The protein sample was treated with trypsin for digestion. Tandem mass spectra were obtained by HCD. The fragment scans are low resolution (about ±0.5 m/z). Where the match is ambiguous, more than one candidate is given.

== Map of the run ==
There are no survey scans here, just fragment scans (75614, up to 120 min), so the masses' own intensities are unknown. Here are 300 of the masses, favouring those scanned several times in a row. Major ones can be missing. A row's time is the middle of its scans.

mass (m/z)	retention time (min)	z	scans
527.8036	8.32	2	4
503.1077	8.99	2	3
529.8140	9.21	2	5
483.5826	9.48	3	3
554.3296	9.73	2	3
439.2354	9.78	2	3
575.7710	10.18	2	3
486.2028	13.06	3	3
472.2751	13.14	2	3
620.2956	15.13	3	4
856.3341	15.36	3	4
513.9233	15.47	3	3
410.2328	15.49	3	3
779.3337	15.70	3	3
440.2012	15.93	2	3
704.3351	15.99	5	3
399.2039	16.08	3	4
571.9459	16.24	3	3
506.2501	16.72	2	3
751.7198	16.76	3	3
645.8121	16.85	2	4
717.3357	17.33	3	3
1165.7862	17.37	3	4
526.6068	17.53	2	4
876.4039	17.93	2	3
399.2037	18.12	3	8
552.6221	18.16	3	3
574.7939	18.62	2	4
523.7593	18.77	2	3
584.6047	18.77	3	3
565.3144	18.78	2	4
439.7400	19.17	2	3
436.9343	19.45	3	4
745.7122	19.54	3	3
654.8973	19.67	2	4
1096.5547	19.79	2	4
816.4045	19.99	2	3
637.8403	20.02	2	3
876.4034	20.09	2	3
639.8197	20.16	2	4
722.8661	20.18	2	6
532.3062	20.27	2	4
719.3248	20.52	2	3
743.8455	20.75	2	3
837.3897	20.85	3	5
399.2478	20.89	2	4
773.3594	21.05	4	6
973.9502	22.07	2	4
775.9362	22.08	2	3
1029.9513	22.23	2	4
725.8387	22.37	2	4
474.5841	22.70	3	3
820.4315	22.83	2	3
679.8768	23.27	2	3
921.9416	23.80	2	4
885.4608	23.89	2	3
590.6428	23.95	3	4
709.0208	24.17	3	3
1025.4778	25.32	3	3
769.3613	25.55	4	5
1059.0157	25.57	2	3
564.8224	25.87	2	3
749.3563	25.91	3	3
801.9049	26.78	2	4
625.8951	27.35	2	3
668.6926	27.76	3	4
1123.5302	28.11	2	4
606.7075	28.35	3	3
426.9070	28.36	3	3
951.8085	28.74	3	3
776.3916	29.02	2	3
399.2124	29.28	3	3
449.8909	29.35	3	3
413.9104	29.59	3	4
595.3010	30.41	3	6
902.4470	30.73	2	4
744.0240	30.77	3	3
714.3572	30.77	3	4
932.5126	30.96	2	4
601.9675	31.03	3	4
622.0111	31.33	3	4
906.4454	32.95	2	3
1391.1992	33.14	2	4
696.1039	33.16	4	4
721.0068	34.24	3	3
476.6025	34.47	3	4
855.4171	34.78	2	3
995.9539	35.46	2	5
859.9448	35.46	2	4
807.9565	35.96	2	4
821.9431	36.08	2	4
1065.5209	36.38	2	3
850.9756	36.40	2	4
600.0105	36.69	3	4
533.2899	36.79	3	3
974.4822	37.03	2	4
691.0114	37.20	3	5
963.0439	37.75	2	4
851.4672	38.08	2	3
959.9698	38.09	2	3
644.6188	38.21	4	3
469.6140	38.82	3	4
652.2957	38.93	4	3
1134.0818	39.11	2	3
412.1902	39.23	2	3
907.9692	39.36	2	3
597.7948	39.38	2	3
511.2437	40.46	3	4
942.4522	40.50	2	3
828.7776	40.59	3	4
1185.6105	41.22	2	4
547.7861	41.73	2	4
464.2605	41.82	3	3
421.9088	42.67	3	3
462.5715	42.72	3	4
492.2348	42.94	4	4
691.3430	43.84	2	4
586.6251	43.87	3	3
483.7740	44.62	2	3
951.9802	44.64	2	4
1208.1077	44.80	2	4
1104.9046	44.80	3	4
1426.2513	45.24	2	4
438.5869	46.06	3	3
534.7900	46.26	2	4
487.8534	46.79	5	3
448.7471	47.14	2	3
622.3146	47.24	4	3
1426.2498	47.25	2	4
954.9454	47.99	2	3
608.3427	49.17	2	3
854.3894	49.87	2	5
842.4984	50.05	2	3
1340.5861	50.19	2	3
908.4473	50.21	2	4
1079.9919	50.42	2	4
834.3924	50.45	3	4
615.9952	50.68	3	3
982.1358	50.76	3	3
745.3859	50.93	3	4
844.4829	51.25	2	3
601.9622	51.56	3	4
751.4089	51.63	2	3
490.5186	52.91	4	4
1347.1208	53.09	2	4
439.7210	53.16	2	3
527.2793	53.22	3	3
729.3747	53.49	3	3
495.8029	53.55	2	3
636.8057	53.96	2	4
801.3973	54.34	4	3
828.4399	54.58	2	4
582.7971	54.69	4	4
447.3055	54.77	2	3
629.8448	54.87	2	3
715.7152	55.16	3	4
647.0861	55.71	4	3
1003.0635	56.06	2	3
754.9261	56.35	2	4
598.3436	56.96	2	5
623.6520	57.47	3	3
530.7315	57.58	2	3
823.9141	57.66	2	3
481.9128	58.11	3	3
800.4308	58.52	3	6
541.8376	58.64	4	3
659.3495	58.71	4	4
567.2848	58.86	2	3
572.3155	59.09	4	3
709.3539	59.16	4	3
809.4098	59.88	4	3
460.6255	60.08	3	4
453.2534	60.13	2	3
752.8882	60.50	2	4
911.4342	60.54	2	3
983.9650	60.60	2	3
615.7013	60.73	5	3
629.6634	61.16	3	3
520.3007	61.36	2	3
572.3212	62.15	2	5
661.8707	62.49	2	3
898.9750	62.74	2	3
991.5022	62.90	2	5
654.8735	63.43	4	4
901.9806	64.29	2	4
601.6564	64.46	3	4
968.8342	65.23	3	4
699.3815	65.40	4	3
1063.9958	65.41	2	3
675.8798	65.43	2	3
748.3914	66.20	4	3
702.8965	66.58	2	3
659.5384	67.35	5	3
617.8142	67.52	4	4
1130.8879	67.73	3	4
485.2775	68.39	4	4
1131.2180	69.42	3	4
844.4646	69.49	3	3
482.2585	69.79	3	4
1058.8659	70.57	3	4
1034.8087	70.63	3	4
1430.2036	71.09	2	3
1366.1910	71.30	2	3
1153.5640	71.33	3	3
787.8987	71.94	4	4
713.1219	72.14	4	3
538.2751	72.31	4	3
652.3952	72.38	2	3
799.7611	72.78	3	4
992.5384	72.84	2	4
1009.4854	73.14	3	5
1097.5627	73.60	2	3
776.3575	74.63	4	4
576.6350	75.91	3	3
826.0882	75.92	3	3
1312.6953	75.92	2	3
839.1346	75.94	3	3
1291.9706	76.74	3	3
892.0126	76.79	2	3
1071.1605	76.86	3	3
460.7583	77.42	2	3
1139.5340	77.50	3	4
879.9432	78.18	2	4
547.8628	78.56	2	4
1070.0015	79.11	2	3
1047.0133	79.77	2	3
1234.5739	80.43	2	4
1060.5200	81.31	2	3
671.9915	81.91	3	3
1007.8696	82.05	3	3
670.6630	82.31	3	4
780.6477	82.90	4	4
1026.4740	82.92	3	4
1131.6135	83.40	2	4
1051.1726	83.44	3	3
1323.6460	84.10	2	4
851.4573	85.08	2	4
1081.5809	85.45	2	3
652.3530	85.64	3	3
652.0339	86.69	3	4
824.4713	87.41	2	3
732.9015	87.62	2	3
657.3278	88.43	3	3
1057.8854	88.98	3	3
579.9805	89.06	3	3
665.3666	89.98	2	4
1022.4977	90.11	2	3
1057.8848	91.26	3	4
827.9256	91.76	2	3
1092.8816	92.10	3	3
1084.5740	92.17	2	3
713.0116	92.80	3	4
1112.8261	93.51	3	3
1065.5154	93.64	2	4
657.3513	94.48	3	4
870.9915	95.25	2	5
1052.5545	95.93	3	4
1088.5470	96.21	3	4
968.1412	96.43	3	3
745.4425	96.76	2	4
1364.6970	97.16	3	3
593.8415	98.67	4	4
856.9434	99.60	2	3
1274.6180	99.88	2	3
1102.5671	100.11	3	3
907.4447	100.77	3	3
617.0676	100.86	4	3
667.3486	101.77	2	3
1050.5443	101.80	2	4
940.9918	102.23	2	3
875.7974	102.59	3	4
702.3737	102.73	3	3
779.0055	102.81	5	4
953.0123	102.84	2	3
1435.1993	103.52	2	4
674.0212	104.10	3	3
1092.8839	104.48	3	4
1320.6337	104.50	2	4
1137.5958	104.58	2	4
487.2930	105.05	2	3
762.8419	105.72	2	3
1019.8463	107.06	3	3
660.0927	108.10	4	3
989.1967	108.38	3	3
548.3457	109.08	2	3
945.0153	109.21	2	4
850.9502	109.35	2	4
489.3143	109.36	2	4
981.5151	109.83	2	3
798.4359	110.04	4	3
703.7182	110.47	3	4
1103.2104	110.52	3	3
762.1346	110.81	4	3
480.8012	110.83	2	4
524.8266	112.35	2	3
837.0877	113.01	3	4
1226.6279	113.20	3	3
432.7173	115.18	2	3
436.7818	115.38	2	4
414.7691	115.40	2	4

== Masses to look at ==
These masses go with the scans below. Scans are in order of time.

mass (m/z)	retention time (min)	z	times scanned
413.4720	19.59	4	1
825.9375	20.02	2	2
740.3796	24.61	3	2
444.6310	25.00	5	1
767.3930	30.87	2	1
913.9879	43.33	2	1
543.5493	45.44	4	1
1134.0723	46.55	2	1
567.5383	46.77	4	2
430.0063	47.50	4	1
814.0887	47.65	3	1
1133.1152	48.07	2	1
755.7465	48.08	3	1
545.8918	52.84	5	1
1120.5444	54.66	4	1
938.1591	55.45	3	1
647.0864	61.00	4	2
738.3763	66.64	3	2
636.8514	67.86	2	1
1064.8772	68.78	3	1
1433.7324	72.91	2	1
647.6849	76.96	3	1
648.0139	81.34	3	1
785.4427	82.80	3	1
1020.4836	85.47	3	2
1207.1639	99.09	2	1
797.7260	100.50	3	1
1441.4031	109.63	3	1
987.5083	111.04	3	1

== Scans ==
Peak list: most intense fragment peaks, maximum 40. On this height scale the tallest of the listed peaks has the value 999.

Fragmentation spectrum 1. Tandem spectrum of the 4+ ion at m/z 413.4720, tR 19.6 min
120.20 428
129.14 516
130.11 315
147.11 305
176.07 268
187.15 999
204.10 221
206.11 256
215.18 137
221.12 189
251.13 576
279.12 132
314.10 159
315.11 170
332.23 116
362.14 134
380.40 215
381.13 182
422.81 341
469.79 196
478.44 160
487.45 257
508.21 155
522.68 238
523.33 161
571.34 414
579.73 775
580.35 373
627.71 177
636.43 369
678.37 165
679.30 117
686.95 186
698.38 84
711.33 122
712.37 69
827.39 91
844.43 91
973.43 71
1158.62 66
Top hit: MFTINAEVRKEQGK (99%)
Peak identities:
- 147.11: y1
- 204.10: y2
- 332.23: y3
- 844.43: y7
- 422.81: y7++
- 973.43: y8
- 487.45: y8++
- 1158.62: y10
- 579.73: y10++
- 636.43: y11++
- 686.95: y12++
- 279.12: b2
- 380.40: b3
- 678.37: b6
- 129.14: y1-H2O
- 187.15: y2-NH3
- 314.10: y3-H2O
- 315.11: y3-NH3
- 478.44: y8-H2O++
- 362.14: b3-H2O
- 251.13: a2
- 522.68: y9++ or b9-H2O++
- 120.20: immonium F

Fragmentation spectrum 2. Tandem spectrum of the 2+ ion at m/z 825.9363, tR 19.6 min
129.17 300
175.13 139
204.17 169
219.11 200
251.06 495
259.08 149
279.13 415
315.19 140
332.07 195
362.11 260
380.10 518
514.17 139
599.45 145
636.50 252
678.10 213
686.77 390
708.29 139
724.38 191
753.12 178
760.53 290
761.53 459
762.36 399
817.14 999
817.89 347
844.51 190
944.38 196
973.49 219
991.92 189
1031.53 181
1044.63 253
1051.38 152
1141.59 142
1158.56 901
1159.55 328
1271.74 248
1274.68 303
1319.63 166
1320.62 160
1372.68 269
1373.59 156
Same neutral mass as scan 1, at another charge and at about the same time. The peaks in common include scan 1's b3, y2, y3, y7, y8, y10, y11++ and y12++.
Top hit: MFTINAEVRKEQGK (99%)
Peak identities:
- 204.17: y2
- 332.07: y3
- 844.51: y7
- 973.49: y8
- 1044.63: y9
- 1158.56: y10
- 1271.74: y11
- 636.50: y11++
- 1372.68: y12
- 686.77: y12++
- 760.53: y13++
- 279.13: b2
- 380.10: b3
- 1319.63: b11
- 724.38: b12++
- 753.12: b13++
- 129.17: y1-H2O
- 315.19: y3-NH3
- 1141.59: y10-NH3
- 362.11: b3-H2O
- 251.06: a2
- 678.10: b6 or y12-H2O++
- 817.14: precursor-H2O++
- 1159.55: y10 13C
- 1320.62: b11 13C
- 1373.59: y12 13C

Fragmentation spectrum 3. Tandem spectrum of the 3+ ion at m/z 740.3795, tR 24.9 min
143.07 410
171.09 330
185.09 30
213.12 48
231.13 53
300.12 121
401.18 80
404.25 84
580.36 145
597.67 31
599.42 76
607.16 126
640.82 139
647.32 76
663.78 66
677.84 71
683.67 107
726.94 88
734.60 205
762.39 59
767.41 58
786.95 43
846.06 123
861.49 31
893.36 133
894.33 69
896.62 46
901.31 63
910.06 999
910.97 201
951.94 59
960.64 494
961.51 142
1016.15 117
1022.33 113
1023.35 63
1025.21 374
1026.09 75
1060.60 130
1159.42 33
Top hit: GLETPLRPPVHEMDNETRK (99%)
Peak identities:
- 404.25: y3
- 647.32: y5
- 762.39: y6
- 893.36: y7
- 1022.33: y8
- 1159.42: y9
- 580.36: y9++
- 726.94: y12++
- 861.49: y14++
- 910.06: y15++
- 607.16: y15+++
- 960.64: y16++
- 640.82: y16+++
- 1025.21: y17++
- 683.67: y17+++
- 171.09: b2
- 300.12: b3
- 401.18: b4
- 767.41: b7
- 1060.60: b10
- 599.42: b11++
- 663.78: b12++
- 786.95: b14++
- 1016.15: y17-H2O++
- 143.07: a2
- 734.60: precursor-H2O+++
- 894.33: y7 13C
- 1023.35: y8 13C

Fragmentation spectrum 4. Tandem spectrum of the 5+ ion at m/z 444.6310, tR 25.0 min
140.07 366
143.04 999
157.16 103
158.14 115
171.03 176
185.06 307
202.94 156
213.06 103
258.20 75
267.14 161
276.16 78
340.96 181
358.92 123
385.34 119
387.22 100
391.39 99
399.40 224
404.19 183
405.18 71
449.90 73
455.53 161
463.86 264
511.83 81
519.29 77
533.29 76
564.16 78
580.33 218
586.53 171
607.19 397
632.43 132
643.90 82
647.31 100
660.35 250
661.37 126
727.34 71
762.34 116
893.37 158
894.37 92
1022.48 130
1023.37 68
The same neutral mass as scan 3, at another charge and at about the same time. Shared peaks include scan 3's y3, y5, y6, y7, y8, y9++, y12++ and y15+++.
Top hit: GLETPLRPPVHEMDNETRK (99%)
Peak identities:
- 404.19: y3
- 533.29: y4
- 267.14: y4++
- 647.31: y5
- 762.34: y6
- 893.37: y7
- 1022.48: y8
- 511.83: y8++
- 580.33: y9++
- 727.34: y12++
- 607.19: y15+++
- 171.03: b2
- 143.04: a2
- 387.22: y3-NH3 or y9+++
- 405.18: y3 13C
- 894.37: y7 13C
- 1023.37: y8 13C

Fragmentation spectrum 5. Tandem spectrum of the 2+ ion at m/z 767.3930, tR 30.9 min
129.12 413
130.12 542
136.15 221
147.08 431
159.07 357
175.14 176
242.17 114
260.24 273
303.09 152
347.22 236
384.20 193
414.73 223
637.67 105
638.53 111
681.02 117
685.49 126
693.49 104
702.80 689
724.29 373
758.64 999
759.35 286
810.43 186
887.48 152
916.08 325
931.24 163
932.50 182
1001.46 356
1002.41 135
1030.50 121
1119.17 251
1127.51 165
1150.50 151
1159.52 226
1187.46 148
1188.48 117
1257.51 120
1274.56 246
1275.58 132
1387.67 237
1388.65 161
Top hit: QVRPGADYNWSLK (98%)
Peak identities:
- 147.08: y1
- 260.24: y2
- 347.22: y3
- 810.43: y6
- 1150.50: y10
- 384.20: b3
- 724.29: b7
- 887.48: b8
- 1001.46: b9
- 1187.46: b10
- 1274.56: b11
- 1387.67: b12
- 129.12: y1-H2O
- 130.12: y1-NH3
- 242.17: y2-H2O
- 1257.51: b11-NH3
- 1159.52: a10
- 758.64: precursor-H2O++
- 759.35: precursor-NH3++
- 136.15: immonium Y
- 159.07: immonium W
- 1002.41: b9 13C
- 1188.48: b10 13C
- 1275.58: b11 13C

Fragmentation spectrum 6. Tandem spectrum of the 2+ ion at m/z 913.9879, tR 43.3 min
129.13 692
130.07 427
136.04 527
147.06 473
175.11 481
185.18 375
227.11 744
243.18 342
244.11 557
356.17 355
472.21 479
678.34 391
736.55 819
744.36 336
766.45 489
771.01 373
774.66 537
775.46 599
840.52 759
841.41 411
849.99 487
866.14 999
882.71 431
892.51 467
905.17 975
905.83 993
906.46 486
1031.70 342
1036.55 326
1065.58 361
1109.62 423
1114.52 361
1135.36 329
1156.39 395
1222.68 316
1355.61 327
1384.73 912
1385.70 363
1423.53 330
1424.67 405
Top hit: SRVEAAVWVHQERIF (90%)
Peak identities:
- 1114.52: y8
- 1355.61: y11
- 678.34: y11++
- 244.11: b2
- 472.21: b4
- 227.11: b2-NH3
- 905.17: precursor-H2O++

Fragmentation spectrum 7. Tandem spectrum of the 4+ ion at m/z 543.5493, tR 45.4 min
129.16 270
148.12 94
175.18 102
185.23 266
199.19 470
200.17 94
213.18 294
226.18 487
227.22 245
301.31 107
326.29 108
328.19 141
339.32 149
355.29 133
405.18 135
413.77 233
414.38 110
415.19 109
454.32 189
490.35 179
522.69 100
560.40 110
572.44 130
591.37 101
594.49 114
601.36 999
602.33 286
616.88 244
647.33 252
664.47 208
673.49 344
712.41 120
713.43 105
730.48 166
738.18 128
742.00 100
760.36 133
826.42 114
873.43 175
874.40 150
Top hit: IIQVHVKIPDDSPQPKLDE (90%)
Peak identities:
- 148.12: y1
- 601.36: y5
- 301.31: y5++
- 826.42: y7
- 413.77: y7++
- 355.29: b3
- 454.32: b4
- 591.37: b5
- 673.49: b12++
- 712.41: y6-NH3
- 664.47: b12-H2O++
- 199.19: a2
- 572.44: y10++ or b10++
- 602.33: y5 13C

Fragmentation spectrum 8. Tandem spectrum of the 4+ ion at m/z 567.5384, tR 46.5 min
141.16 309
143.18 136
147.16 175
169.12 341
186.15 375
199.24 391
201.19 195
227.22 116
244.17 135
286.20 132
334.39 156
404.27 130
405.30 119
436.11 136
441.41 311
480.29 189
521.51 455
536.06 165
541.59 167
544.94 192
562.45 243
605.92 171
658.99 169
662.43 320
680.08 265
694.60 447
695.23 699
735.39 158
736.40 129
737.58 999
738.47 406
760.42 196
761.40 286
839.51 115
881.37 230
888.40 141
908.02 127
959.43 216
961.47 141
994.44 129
Top hit: ANPGIHFDVDLEAQEVKAGEK (99%)
Peak identities:
- 147.16: y1
- 404.27: y4
- 760.42: y7
- 888.40: y8
- 480.29: y9++
- 544.94: y10++
- 658.99: y12++
- 839.51: y15++
- 908.02: y16++
- 605.92: y16+++
- 662.43: y18+++
- 186.15: b2
- 227.22: b5++
- 737.58: b7
- 536.06: y10-H2O++
- 169.12: b2-NH3
- 738.47: b7 13C

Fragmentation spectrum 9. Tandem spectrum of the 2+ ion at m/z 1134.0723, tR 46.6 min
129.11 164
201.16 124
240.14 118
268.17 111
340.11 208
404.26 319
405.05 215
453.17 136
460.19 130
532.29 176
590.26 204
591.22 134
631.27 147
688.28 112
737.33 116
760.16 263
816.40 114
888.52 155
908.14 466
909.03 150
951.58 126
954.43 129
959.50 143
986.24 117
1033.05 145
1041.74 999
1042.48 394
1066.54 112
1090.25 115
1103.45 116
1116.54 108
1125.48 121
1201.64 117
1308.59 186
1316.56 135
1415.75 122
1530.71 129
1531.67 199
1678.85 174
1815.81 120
The same neutral mass as scan 8, at another charge and at about the same time. The peaks in common include scan 8's b7, y4, y8 and y16++.
Top hit: ANPGIHFDVDLEAQEVKAGEK (99%)
Peak identities:
- 404.26: y4
- 532.29: y5
- 631.27: y6
- 888.52: y8
- 959.50: y9
- 1201.64: y11
- 1316.56: y12
- 1415.75: y13
- 1530.71: y14
- 908.14: y16++
- 1041.74: y19++
- 340.11: b4
- 453.17: b5
- 590.26: b6
- 737.33: b7
- 951.58: b9
- 1066.54: b10
- 1308.59: b12
- 129.11: y1-H2O

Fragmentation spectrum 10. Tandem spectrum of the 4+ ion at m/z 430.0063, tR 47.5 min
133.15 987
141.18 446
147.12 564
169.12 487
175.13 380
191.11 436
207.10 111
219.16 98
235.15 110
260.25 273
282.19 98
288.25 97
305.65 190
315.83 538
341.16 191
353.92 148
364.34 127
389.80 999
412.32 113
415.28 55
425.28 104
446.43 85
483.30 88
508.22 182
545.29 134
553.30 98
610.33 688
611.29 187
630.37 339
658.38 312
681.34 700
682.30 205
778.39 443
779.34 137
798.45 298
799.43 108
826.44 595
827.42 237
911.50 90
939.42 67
Top hit: FALRGIPALPAGGAHIR (99%)
Peak identities:
- 175.13: y1
- 288.25: y2
- 425.28: y3
- 553.30: y5
- 610.33: y6
- 305.65: y6++
- 681.34: y7
- 341.16: y7++
- 778.39: y8
- 389.80: y8++
- 260.25: y8+++
- 446.43: y9++
- 353.92: y11+++
- 219.16: b2
- 545.29: b5
- 658.38: b6
- 826.44: b8
- 939.42: b9
- 191.11: a2
- 630.37: a6
- 682.30: y7 13C
- 779.34: y8 13C
- 827.42: b8 13C

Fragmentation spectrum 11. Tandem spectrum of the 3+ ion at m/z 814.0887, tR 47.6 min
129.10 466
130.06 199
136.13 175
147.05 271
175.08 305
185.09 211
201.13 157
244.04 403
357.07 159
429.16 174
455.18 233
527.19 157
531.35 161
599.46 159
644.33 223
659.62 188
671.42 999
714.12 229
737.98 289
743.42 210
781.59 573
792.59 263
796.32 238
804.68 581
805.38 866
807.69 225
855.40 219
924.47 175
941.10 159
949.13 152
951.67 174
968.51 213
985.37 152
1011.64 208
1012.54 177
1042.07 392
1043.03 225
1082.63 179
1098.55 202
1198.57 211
Top hit: DQIFNNPRHPYTQALLSATPR as its M+1 isotope (90%)
Peak identities:
- 175.08: y1
- 531.35: y5
- 644.33: y6
- 659.62: y12++
- 1042.07: y18++
- 1098.55: y19++
- 244.04: b2
- 357.07: b3
- 985.37: b8
- 599.46: b15+++
- 968.51: y17++ or b8-NH3
- 807.69: precursor-H2O+++
- 136.13: immonium Y

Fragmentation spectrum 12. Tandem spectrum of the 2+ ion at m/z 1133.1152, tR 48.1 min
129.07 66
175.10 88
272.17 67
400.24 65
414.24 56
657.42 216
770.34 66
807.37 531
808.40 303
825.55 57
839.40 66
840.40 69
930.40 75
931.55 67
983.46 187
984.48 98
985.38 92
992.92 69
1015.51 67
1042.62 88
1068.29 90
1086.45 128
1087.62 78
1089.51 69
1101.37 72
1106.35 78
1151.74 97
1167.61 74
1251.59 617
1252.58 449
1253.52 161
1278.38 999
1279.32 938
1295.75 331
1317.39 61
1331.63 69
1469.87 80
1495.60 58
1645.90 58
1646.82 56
Top hit: TVAQIKEGATVAIPNDPTNLGR (90%)
Peak identities:
- 175.10: y1
- 657.42: y6
- 983.46: y9
- 1167.61: y11
- 1495.60: y15
- 272.17: b3
- 400.24: b4
- 770.34: b7
- 1151.74: b12-H2O
- 984.48: y9 13C

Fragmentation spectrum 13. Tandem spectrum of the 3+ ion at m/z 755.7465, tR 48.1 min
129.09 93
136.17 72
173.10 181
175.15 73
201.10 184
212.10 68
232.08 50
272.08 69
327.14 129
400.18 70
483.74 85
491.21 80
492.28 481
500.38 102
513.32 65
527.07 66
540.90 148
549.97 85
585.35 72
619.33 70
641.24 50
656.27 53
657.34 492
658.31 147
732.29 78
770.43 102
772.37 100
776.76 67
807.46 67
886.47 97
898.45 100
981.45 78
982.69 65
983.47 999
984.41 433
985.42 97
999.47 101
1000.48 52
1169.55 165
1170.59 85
The same neutral mass as scan 12, in a different charge state and at about the same time. Shared peaks include scan 12's b3, b4, b7, y1, y6 and y9.
Top hit: TVAQIKEGATVAIPNDPTNLGR (99%)
Peak identities:
- 175.15: y1
- 232.08: y2
- 657.34: y6
- 772.37: y7
- 886.47: y8
- 983.47: y9
- 492.28: y9++
- 201.10: b2
- 272.08: b3
- 400.18: b4
- 513.32: b5
- 641.24: b6
- 770.43: b7
- 898.45: b9
- 999.47: b10
- 500.38: b10++
- 549.97: b11++
- 1169.55: b12
- 585.35: b12++
- 327.14: y3-H2O
- 981.45: b10-H2O
- 540.90: b11-H2O++
- 173.10: a2 or y3++
- 658.31: y6 13C
- 984.41: y9 13C
- 1000.48: b10 13C
- 1170.59: b12 13C

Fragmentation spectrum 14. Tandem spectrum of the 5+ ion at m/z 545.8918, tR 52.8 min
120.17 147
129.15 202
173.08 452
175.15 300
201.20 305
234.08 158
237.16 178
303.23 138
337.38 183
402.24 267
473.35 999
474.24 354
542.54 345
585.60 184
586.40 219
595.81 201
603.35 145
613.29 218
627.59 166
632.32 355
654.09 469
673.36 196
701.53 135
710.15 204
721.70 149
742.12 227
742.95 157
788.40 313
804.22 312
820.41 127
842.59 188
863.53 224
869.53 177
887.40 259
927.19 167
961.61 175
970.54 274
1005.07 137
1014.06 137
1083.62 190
Top hit: ISN[Deamidated]GEGVERVFQTHSPVVDSIAVKR (45%); ISNGEGVER[Deamidated]VFQTHSPVVDSIAVKR (40%); ISNGEGVERVFQ[Deamidated]THSPVVDSIAVKR (5%)
The peaks do not settle the modification site.
Peak identities for the leading candidate:
- 175.15: y1
- 303.23: y2
- 402.24: y3
- 473.35: y4
- 237.16: y4++
- 586.40: y5
- 673.36: y6
- 337.38: y6++
- 788.40: y7
- 887.40: y8
- 1083.62: y10
- 654.09: y12++
- 842.59: y15++
- 970.54: y17++
- 742.12: y20+++
- 804.22: y22+++
- 201.20: b2
- 710.15: b13++
- 869.53: y8-H2O
- 173.08: a2
- 120.17: immonium F
- 474.24: y4 13C

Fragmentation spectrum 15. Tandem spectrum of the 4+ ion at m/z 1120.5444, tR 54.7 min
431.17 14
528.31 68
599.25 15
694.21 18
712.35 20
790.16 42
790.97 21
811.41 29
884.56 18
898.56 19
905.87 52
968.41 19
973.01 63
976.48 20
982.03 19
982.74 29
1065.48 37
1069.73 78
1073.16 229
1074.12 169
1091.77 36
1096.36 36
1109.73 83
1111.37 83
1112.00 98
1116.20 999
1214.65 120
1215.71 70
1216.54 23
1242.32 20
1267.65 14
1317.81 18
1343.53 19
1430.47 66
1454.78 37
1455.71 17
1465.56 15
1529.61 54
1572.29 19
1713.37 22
Top hit: unknown

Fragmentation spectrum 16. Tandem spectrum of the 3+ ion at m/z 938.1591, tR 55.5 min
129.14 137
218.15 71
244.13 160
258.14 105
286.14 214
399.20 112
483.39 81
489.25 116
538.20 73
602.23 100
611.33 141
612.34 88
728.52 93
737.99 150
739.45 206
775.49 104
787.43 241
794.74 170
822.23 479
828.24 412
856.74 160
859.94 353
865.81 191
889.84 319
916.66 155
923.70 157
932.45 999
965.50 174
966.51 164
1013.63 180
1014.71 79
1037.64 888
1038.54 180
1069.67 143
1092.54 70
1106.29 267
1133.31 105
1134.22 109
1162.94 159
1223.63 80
Top hit: RTLTISDNGVGMTRDEVIDHLGTIAK (90%)
Peak identities:
- 218.15: y2
- 489.25: y5
- 602.23: y6
- 739.45: y7
- 1013.63: y19++
- 258.14: b2
- 787.43: b7
- 923.70: b17++
- 1037.64: b19++
- 1106.29: b20++
- 1162.94: b21++
- 794.74: b22+++
- 828.24: b23+++
- 889.84: b25+++
- 129.14: a1 or y1-H2O
- 865.81: b24+++ or b16-NH3++
- 932.45: precursor-H2O+++

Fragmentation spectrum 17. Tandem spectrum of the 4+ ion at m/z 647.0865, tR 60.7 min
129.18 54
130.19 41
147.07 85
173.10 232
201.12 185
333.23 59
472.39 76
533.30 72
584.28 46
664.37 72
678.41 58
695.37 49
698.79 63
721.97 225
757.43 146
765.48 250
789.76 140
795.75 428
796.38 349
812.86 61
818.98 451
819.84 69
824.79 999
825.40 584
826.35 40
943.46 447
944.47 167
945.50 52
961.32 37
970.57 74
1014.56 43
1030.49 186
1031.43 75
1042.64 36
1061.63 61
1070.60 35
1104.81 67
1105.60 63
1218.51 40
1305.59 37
Top hit: ISN[Deamidated]GEGVERVFQTHSPVVDSISVK (80%); ISNGEGVER[Deamidated]VFQTHSPVVDSISVK (5%)
The peaks do not settle the modification site.
Peak identities for the leading candidate:
- 147.07: y1
- 333.23: y3
- 533.30: y5
- 1030.49: y10
- 584.28: y11++
- 698.79: y13++
- 695.37: y19+++
- 757.43: y21+++
- 795.75: y22+++
- 824.79: y23+++
- 201.12: b2
- 1070.60: b20++
- 789.76: y22-H2O+++
- 818.98: y23-H2O+++
- 1061.63: b20-H2O++
- 173.10: a2
- 943.46: b9 or y9
- 1031.43: y10 13C

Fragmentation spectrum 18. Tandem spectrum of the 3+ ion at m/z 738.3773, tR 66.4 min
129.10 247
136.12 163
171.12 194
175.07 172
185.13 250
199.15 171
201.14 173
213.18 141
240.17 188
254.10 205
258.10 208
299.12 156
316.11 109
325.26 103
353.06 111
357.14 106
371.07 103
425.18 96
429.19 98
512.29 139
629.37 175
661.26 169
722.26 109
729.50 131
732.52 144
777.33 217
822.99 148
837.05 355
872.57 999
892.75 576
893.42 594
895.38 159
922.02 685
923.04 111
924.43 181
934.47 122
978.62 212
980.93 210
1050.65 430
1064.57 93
Top hit: IGSLVANDADSYRYLAESIR (90%)
Peak identities:
- 175.07: y1
- 629.37: y10++
- 722.26: y12++
- 837.05: y14++
- 872.57: y15++
- 922.02: y16++
- 978.62: y17++
- 1050.65: y19++
- 171.12: b2
- 258.10: b3
- 371.07: b4
- 357.14: y3-H2O
- 240.17: b3-H2O
- 732.52: precursor-H2O+++
- 136.12: immonium Y

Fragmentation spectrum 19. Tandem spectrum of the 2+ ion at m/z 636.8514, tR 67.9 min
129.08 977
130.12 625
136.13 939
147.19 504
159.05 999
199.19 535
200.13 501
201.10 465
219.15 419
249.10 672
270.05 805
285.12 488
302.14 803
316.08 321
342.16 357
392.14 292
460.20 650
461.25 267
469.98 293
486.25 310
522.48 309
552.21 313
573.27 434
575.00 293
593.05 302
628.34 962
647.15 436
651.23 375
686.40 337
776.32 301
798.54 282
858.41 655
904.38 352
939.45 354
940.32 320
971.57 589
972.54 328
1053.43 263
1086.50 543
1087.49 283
Top hit: WDLGDILGAKGK (99%)
Peak identities:
- 147.19: y1
- 460.20: y5
- 573.27: y6
- 686.40: y7
- 858.41: y9
- 971.57: y10
- 486.25: y10++
- 1086.50: y11
- 302.14: b2
- 129.08: y1-H2O
- 392.14: y8-H2O++
- 461.25: y5 13C
- 972.54: y10 13C
- 1087.49: y11 13C

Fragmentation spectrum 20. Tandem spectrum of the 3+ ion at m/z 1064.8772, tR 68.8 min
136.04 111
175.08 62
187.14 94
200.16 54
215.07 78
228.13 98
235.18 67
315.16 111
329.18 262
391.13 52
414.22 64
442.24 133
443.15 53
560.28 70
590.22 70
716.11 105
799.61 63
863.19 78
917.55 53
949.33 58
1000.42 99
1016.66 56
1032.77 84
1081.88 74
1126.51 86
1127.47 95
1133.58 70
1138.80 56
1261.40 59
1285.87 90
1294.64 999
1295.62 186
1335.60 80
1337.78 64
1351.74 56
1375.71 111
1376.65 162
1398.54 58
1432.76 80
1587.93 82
Top hit: TINLYPLTN[Deamidated]YTFGTKEPLYEKDSSVAAR (70%)
Peak identities:
- 175.08: y1
- 590.22: y6
- 1335.60: y12
- 949.33: y17++
- 1000.42: y18++
- 1294.64: y23++
- 1376.65: y24++
- 1432.76: y25++
- 215.07: b2
- 329.18: b3
- 442.24: b4
- 228.13: y2-H2O
- 1285.87: y23-H2O++
- 187.14: a2
- 414.22: a4
- 136.04: immonium Y
- 443.15: b4 13C

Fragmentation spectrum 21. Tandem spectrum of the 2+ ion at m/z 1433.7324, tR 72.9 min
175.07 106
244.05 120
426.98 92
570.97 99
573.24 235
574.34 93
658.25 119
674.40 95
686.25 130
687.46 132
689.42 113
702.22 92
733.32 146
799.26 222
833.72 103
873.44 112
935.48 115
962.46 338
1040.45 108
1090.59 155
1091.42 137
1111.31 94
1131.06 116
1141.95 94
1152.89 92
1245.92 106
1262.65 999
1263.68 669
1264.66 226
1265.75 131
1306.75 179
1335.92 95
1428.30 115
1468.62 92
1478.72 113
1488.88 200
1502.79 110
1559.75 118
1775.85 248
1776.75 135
Top hit: AMLKELIYQPTLTEADLSDEQTVTR as its M+1 isotope (90%)
Peak identities:
- 733.32: y6
- 935.48: y8
- 1775.85: y16
- 573.24: b5
- 686.25: b6
- 962.46: b8
- 1090.59: b9
- 1502.79: b13
- 1559.75: y14-H2O
- 658.25: a6
- 175.07: y1 or a2
- 574.34: b5 13C
- 1776.75: y16 13C

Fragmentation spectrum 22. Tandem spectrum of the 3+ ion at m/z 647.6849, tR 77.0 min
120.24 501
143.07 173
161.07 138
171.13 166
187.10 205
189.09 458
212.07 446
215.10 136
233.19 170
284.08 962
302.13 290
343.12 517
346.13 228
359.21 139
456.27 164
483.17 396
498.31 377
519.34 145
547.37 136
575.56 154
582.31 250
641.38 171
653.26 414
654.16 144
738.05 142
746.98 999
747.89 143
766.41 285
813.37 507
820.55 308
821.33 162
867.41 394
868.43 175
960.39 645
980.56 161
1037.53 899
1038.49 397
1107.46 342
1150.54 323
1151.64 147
Top hit: STIFPNMIGLTIAVHNGR (99%)
Peak identities:
- 346.13: y3
- 483.17: y4
- 582.31: y5
- 653.26: y6
- 766.41: y7
- 867.41: y8
- 980.56: y9
- 1037.53: y10
- 519.34: y10++
- 1150.54: y11
- 575.56: y11++
- 641.38: y12++
- 746.98: y14++
- 498.31: y14+++
- 820.55: y15++
- 547.37: y15+++
- 189.09: b2
- 302.13: b3
- 215.10: y2-NH3
- 738.05: y14-H2O++
- 284.08: b3-H2O
- 161.07: a2
- 654.16: y6 13C
- 868.43: y8 13C
- 1038.49: y10 13C
- 1151.64: y11 13C

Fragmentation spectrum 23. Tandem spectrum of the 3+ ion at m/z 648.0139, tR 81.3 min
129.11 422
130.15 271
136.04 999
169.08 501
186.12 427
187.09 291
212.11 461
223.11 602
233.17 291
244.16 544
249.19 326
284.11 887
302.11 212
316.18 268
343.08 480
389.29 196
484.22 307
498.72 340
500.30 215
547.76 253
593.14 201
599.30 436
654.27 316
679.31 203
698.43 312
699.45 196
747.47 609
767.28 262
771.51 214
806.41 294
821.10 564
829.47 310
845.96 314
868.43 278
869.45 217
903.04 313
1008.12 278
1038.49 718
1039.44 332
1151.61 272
Compared with scan 22, the neutral mass is about 0.99 Da heavier. The peaks in common include that scan's b3, y14++, y14+++ and y15+++.
Top hit: STIFPNMIGLTIAVHN[Deamidated]GR (90%)
Peak identities:
- 484.22: y4
- 654.27: y6
- 767.28: y7
- 868.43: y8
- 1038.49: y10
- 1151.61: y11
- 747.47: y14++
- 498.72: y14+++
- 821.10: y15++
- 547.76: y15+++
- 302.11: b3
- 284.11: b3-H2O
- 1039.44: y10 13C

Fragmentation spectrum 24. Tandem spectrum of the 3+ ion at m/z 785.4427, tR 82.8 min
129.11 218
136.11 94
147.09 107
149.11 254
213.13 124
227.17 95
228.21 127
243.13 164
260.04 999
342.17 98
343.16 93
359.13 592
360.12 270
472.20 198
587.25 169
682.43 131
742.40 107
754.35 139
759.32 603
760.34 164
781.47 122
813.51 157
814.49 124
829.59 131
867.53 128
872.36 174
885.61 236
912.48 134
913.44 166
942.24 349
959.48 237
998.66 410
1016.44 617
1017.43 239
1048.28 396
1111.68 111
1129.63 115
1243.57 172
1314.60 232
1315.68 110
Top hit: MQVILLDKVANLGSLGDQVNVK (99%)
Peak identities:
- 147.09: y1
- 360.12: y3
- 587.25: y5
- 759.32: y7
- 872.36: y8
- 959.48: y9
- 1016.44: y10
- 1129.63: y11
- 1243.57: y12
- 1314.60: y13
- 885.61: y17++
- 942.24: y18++
- 998.66: y19++
- 1048.28: y20++
- 260.04: b2
- 359.13: b3
- 472.20: b4
- 813.51: b7
- 129.11: y1-H2O
- 913.44: a8
- 342.17: y3-H2O or b3-NH3
- 760.34: y7 13C
- 1017.43: y10 13C
- 1315.68: y13 13C

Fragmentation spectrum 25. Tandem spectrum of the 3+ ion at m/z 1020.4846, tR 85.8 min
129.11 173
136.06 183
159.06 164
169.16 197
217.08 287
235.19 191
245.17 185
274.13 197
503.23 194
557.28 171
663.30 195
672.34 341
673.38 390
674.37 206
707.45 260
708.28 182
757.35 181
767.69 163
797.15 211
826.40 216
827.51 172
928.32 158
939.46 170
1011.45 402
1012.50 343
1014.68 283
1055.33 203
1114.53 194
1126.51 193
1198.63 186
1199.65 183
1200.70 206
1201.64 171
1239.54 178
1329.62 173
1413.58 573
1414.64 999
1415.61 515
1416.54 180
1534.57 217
Top hit: GTQDARELGNAFSADIPDFDLYSSNTVR (90%)
Peak identities:
- 274.13: y2
- 245.17: y4++
- 663.30: y6
- 826.40: y7
- 939.46: y8
- 1413.58: y12
- 707.45: y12++
- 159.06: b2
- 928.32: b9
- 557.28: b11++
- 767.69: b15++
- 1329.62: y24++ or b13-H2O
- 1014.68: precursor-H2O+++
- 136.06: immonium Y

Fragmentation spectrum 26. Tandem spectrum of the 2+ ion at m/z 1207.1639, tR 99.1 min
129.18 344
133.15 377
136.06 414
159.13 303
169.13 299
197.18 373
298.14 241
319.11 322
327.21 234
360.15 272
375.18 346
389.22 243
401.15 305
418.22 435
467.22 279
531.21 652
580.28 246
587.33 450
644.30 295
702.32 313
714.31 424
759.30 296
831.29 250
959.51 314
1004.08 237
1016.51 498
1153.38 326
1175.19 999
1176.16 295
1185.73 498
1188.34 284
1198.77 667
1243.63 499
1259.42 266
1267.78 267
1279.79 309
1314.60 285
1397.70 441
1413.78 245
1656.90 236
Relative to scan 24, the neutral mass is about 59.01 Da heavier. Shared peaks include scan 24's y3, y5, y7, y9, y10, y12 and y13. Shifted by that mass: that scan's b2 to 319.11, b3 to 418.22, b4 to 531.21.
Top hit: [Carbamyl]-M[Oxidation]QVILLDKVANLGSLGDQVNVK (85%)
Peak identities:
- 360.15: y3
- 587.33: y5
- 702.32: y6
- 759.30: y7
- 959.51: y9
- 1016.51: y10
- 1243.63: y12
- 1314.60: y13
- 1413.78: y14
- 1656.90: y16
- 319.11: b2
- 418.22: b3
- 531.21: b4
- 644.30: b5
- 1397.70: b12
- 401.15: b3-NH3
- 1267.78: b11-NH3

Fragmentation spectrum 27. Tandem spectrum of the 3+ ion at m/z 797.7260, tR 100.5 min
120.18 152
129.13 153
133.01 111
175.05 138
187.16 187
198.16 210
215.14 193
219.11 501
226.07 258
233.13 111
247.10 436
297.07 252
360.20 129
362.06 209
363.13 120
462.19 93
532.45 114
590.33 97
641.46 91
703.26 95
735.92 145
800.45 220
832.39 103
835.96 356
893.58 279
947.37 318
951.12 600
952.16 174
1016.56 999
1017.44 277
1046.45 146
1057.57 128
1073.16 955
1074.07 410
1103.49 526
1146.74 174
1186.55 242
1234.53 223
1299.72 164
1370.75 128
Top hit: VFIMDDAEQFMPNYLRFVR (99%)
Peak identities:
- 175.05: y1
- 735.92: y11++
- 800.45: y12++
- 835.96: y13++
- 893.58: y14++
- 951.12: y15++
- 1016.56: y16++
- 1073.16: y17++
- 1146.74: y18++
- 247.10: b2
- 360.20: b3
- 1046.45: y8-H2O
- 703.26: b6-H2O
- 219.11: a2
- 120.18: immonium F

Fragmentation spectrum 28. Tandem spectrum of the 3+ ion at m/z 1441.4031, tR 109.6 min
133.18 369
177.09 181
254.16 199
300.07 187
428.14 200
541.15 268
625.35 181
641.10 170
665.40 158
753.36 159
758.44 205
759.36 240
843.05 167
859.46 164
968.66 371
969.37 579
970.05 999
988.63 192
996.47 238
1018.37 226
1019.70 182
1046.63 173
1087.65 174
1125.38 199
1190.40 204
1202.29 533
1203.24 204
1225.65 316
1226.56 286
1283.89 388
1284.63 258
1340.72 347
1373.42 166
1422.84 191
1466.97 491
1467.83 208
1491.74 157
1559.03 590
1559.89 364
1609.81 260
Top hit: AIENLTQGNYTPSPGVIYPTLDFLQEQSLITIREEEGGK as its M+1 isotope (35%)
Peak identities:
- 1018.37: y9
- 1046.63: y18++
- 1202.29: y21++
- 1283.89: y22++
- 1466.97: y26++
- 1559.03: y28++
- 1609.81: y29++
- 428.14: b4
- 541.15: b5
- 625.35: b6-NH3
- 753.36: b7-NH3
- 1284.63: b12-H2O
- 1422.84: b26-H2O++

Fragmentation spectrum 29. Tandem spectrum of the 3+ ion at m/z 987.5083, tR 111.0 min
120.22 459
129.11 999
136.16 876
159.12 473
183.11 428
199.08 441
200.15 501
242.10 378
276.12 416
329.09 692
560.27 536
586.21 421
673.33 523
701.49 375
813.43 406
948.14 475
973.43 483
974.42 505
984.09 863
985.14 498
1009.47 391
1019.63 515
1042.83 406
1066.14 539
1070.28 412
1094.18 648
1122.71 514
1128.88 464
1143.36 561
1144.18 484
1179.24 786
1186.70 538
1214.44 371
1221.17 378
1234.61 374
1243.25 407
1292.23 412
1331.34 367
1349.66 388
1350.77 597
Top hit: QAEFQILYGEGINFYGELVDLGVKEK as its M+1 isotope (55%); QAEFQILYGEGIN[Deamidated]FYGELVDLGVKEK (20%)
Either deamidation, or the instrument picked a heavier isotope.
Peak identities for the leading candidate:
- 276.12: y2
- 560.27: y5
- 673.33: y6
- 1186.70: y11
- 984.09: y18++
- 200.15: b2
- 329.09: b3
- 129.11: y1-H2O
- 586.21: b5-H2O
- 1349.66: y12 or b12
- 120.22: immonium F
- 136.16: immonium Y

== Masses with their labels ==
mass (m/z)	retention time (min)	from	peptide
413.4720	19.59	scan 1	MFTINAEVRKEQGK
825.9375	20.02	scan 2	MFTINAEVRKEQGK
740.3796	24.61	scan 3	GLETPLRPPVHEMDNETRK
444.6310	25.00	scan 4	GLETPLRPPVHEMDNETRK
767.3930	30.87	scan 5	QVRPGADYNWSLK
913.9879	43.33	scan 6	SRVEAAVWVHQERIF
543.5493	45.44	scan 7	IIQVHVKIPDDSPQPKLDE
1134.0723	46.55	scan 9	ANPGIHFDVDLEAQEVKAGEK
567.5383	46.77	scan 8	ANPGIHFDVDLEAQEVKAGEK
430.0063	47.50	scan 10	FALRGIPALPAGGAHIR
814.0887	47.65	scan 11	DQIFNNPRHPYTQALLSATPR as its M+1 isotope
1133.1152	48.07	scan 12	TVAQIKEGATVAIPNDPTNLGR
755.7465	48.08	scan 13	TVAQIKEGATVAIPNDPTNLGR
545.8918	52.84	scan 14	ISN[Deamidated]GEGVERVFQTHSPVVDSIAVKR (site uncertain)
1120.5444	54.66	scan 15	unassigned
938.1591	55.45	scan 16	RTLTISDNGVGMTRDEVIDHLGTIAK
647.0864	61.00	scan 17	ISN[Deamidated]GEGVERVFQTHSPVVDSISVK (site uncertain)
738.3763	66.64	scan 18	IGSLVANDADSYRYLAESIR
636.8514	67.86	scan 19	WDLGDILGAKGK
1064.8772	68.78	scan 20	TINLYPLTN[Deamidated]YTFGTKEPLYEKDSSVAAR (uncertain)
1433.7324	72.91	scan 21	AMLKELIYQPTLTEADLSDEQTVTR as its M+1 isotope
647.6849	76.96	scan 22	STIFPNMIGLTIAVHNGR
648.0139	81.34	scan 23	STIFPNMIGLTIAVHN[Deamidated]GR
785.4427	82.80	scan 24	MQVILLDKVANLGSLGDQVNVK
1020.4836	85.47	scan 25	GTQDARELGNAFSADIPDFDLYSSNTVR
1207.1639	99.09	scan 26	[Carbamyl]-M[Oxidation]QVILLDKVANLGSLGDQVNVK
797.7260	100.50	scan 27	VFIMDDAEQFMPNYLRFVR
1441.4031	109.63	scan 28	AIENLTQGNYTPSPGVIYPTLDFLQEQSLITIREEEGGK as its M+1 isotope (only a guess)
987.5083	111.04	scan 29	QAEFQILYGEGINFYGELVDLGVKEK as its M+1 isotope (uncertain)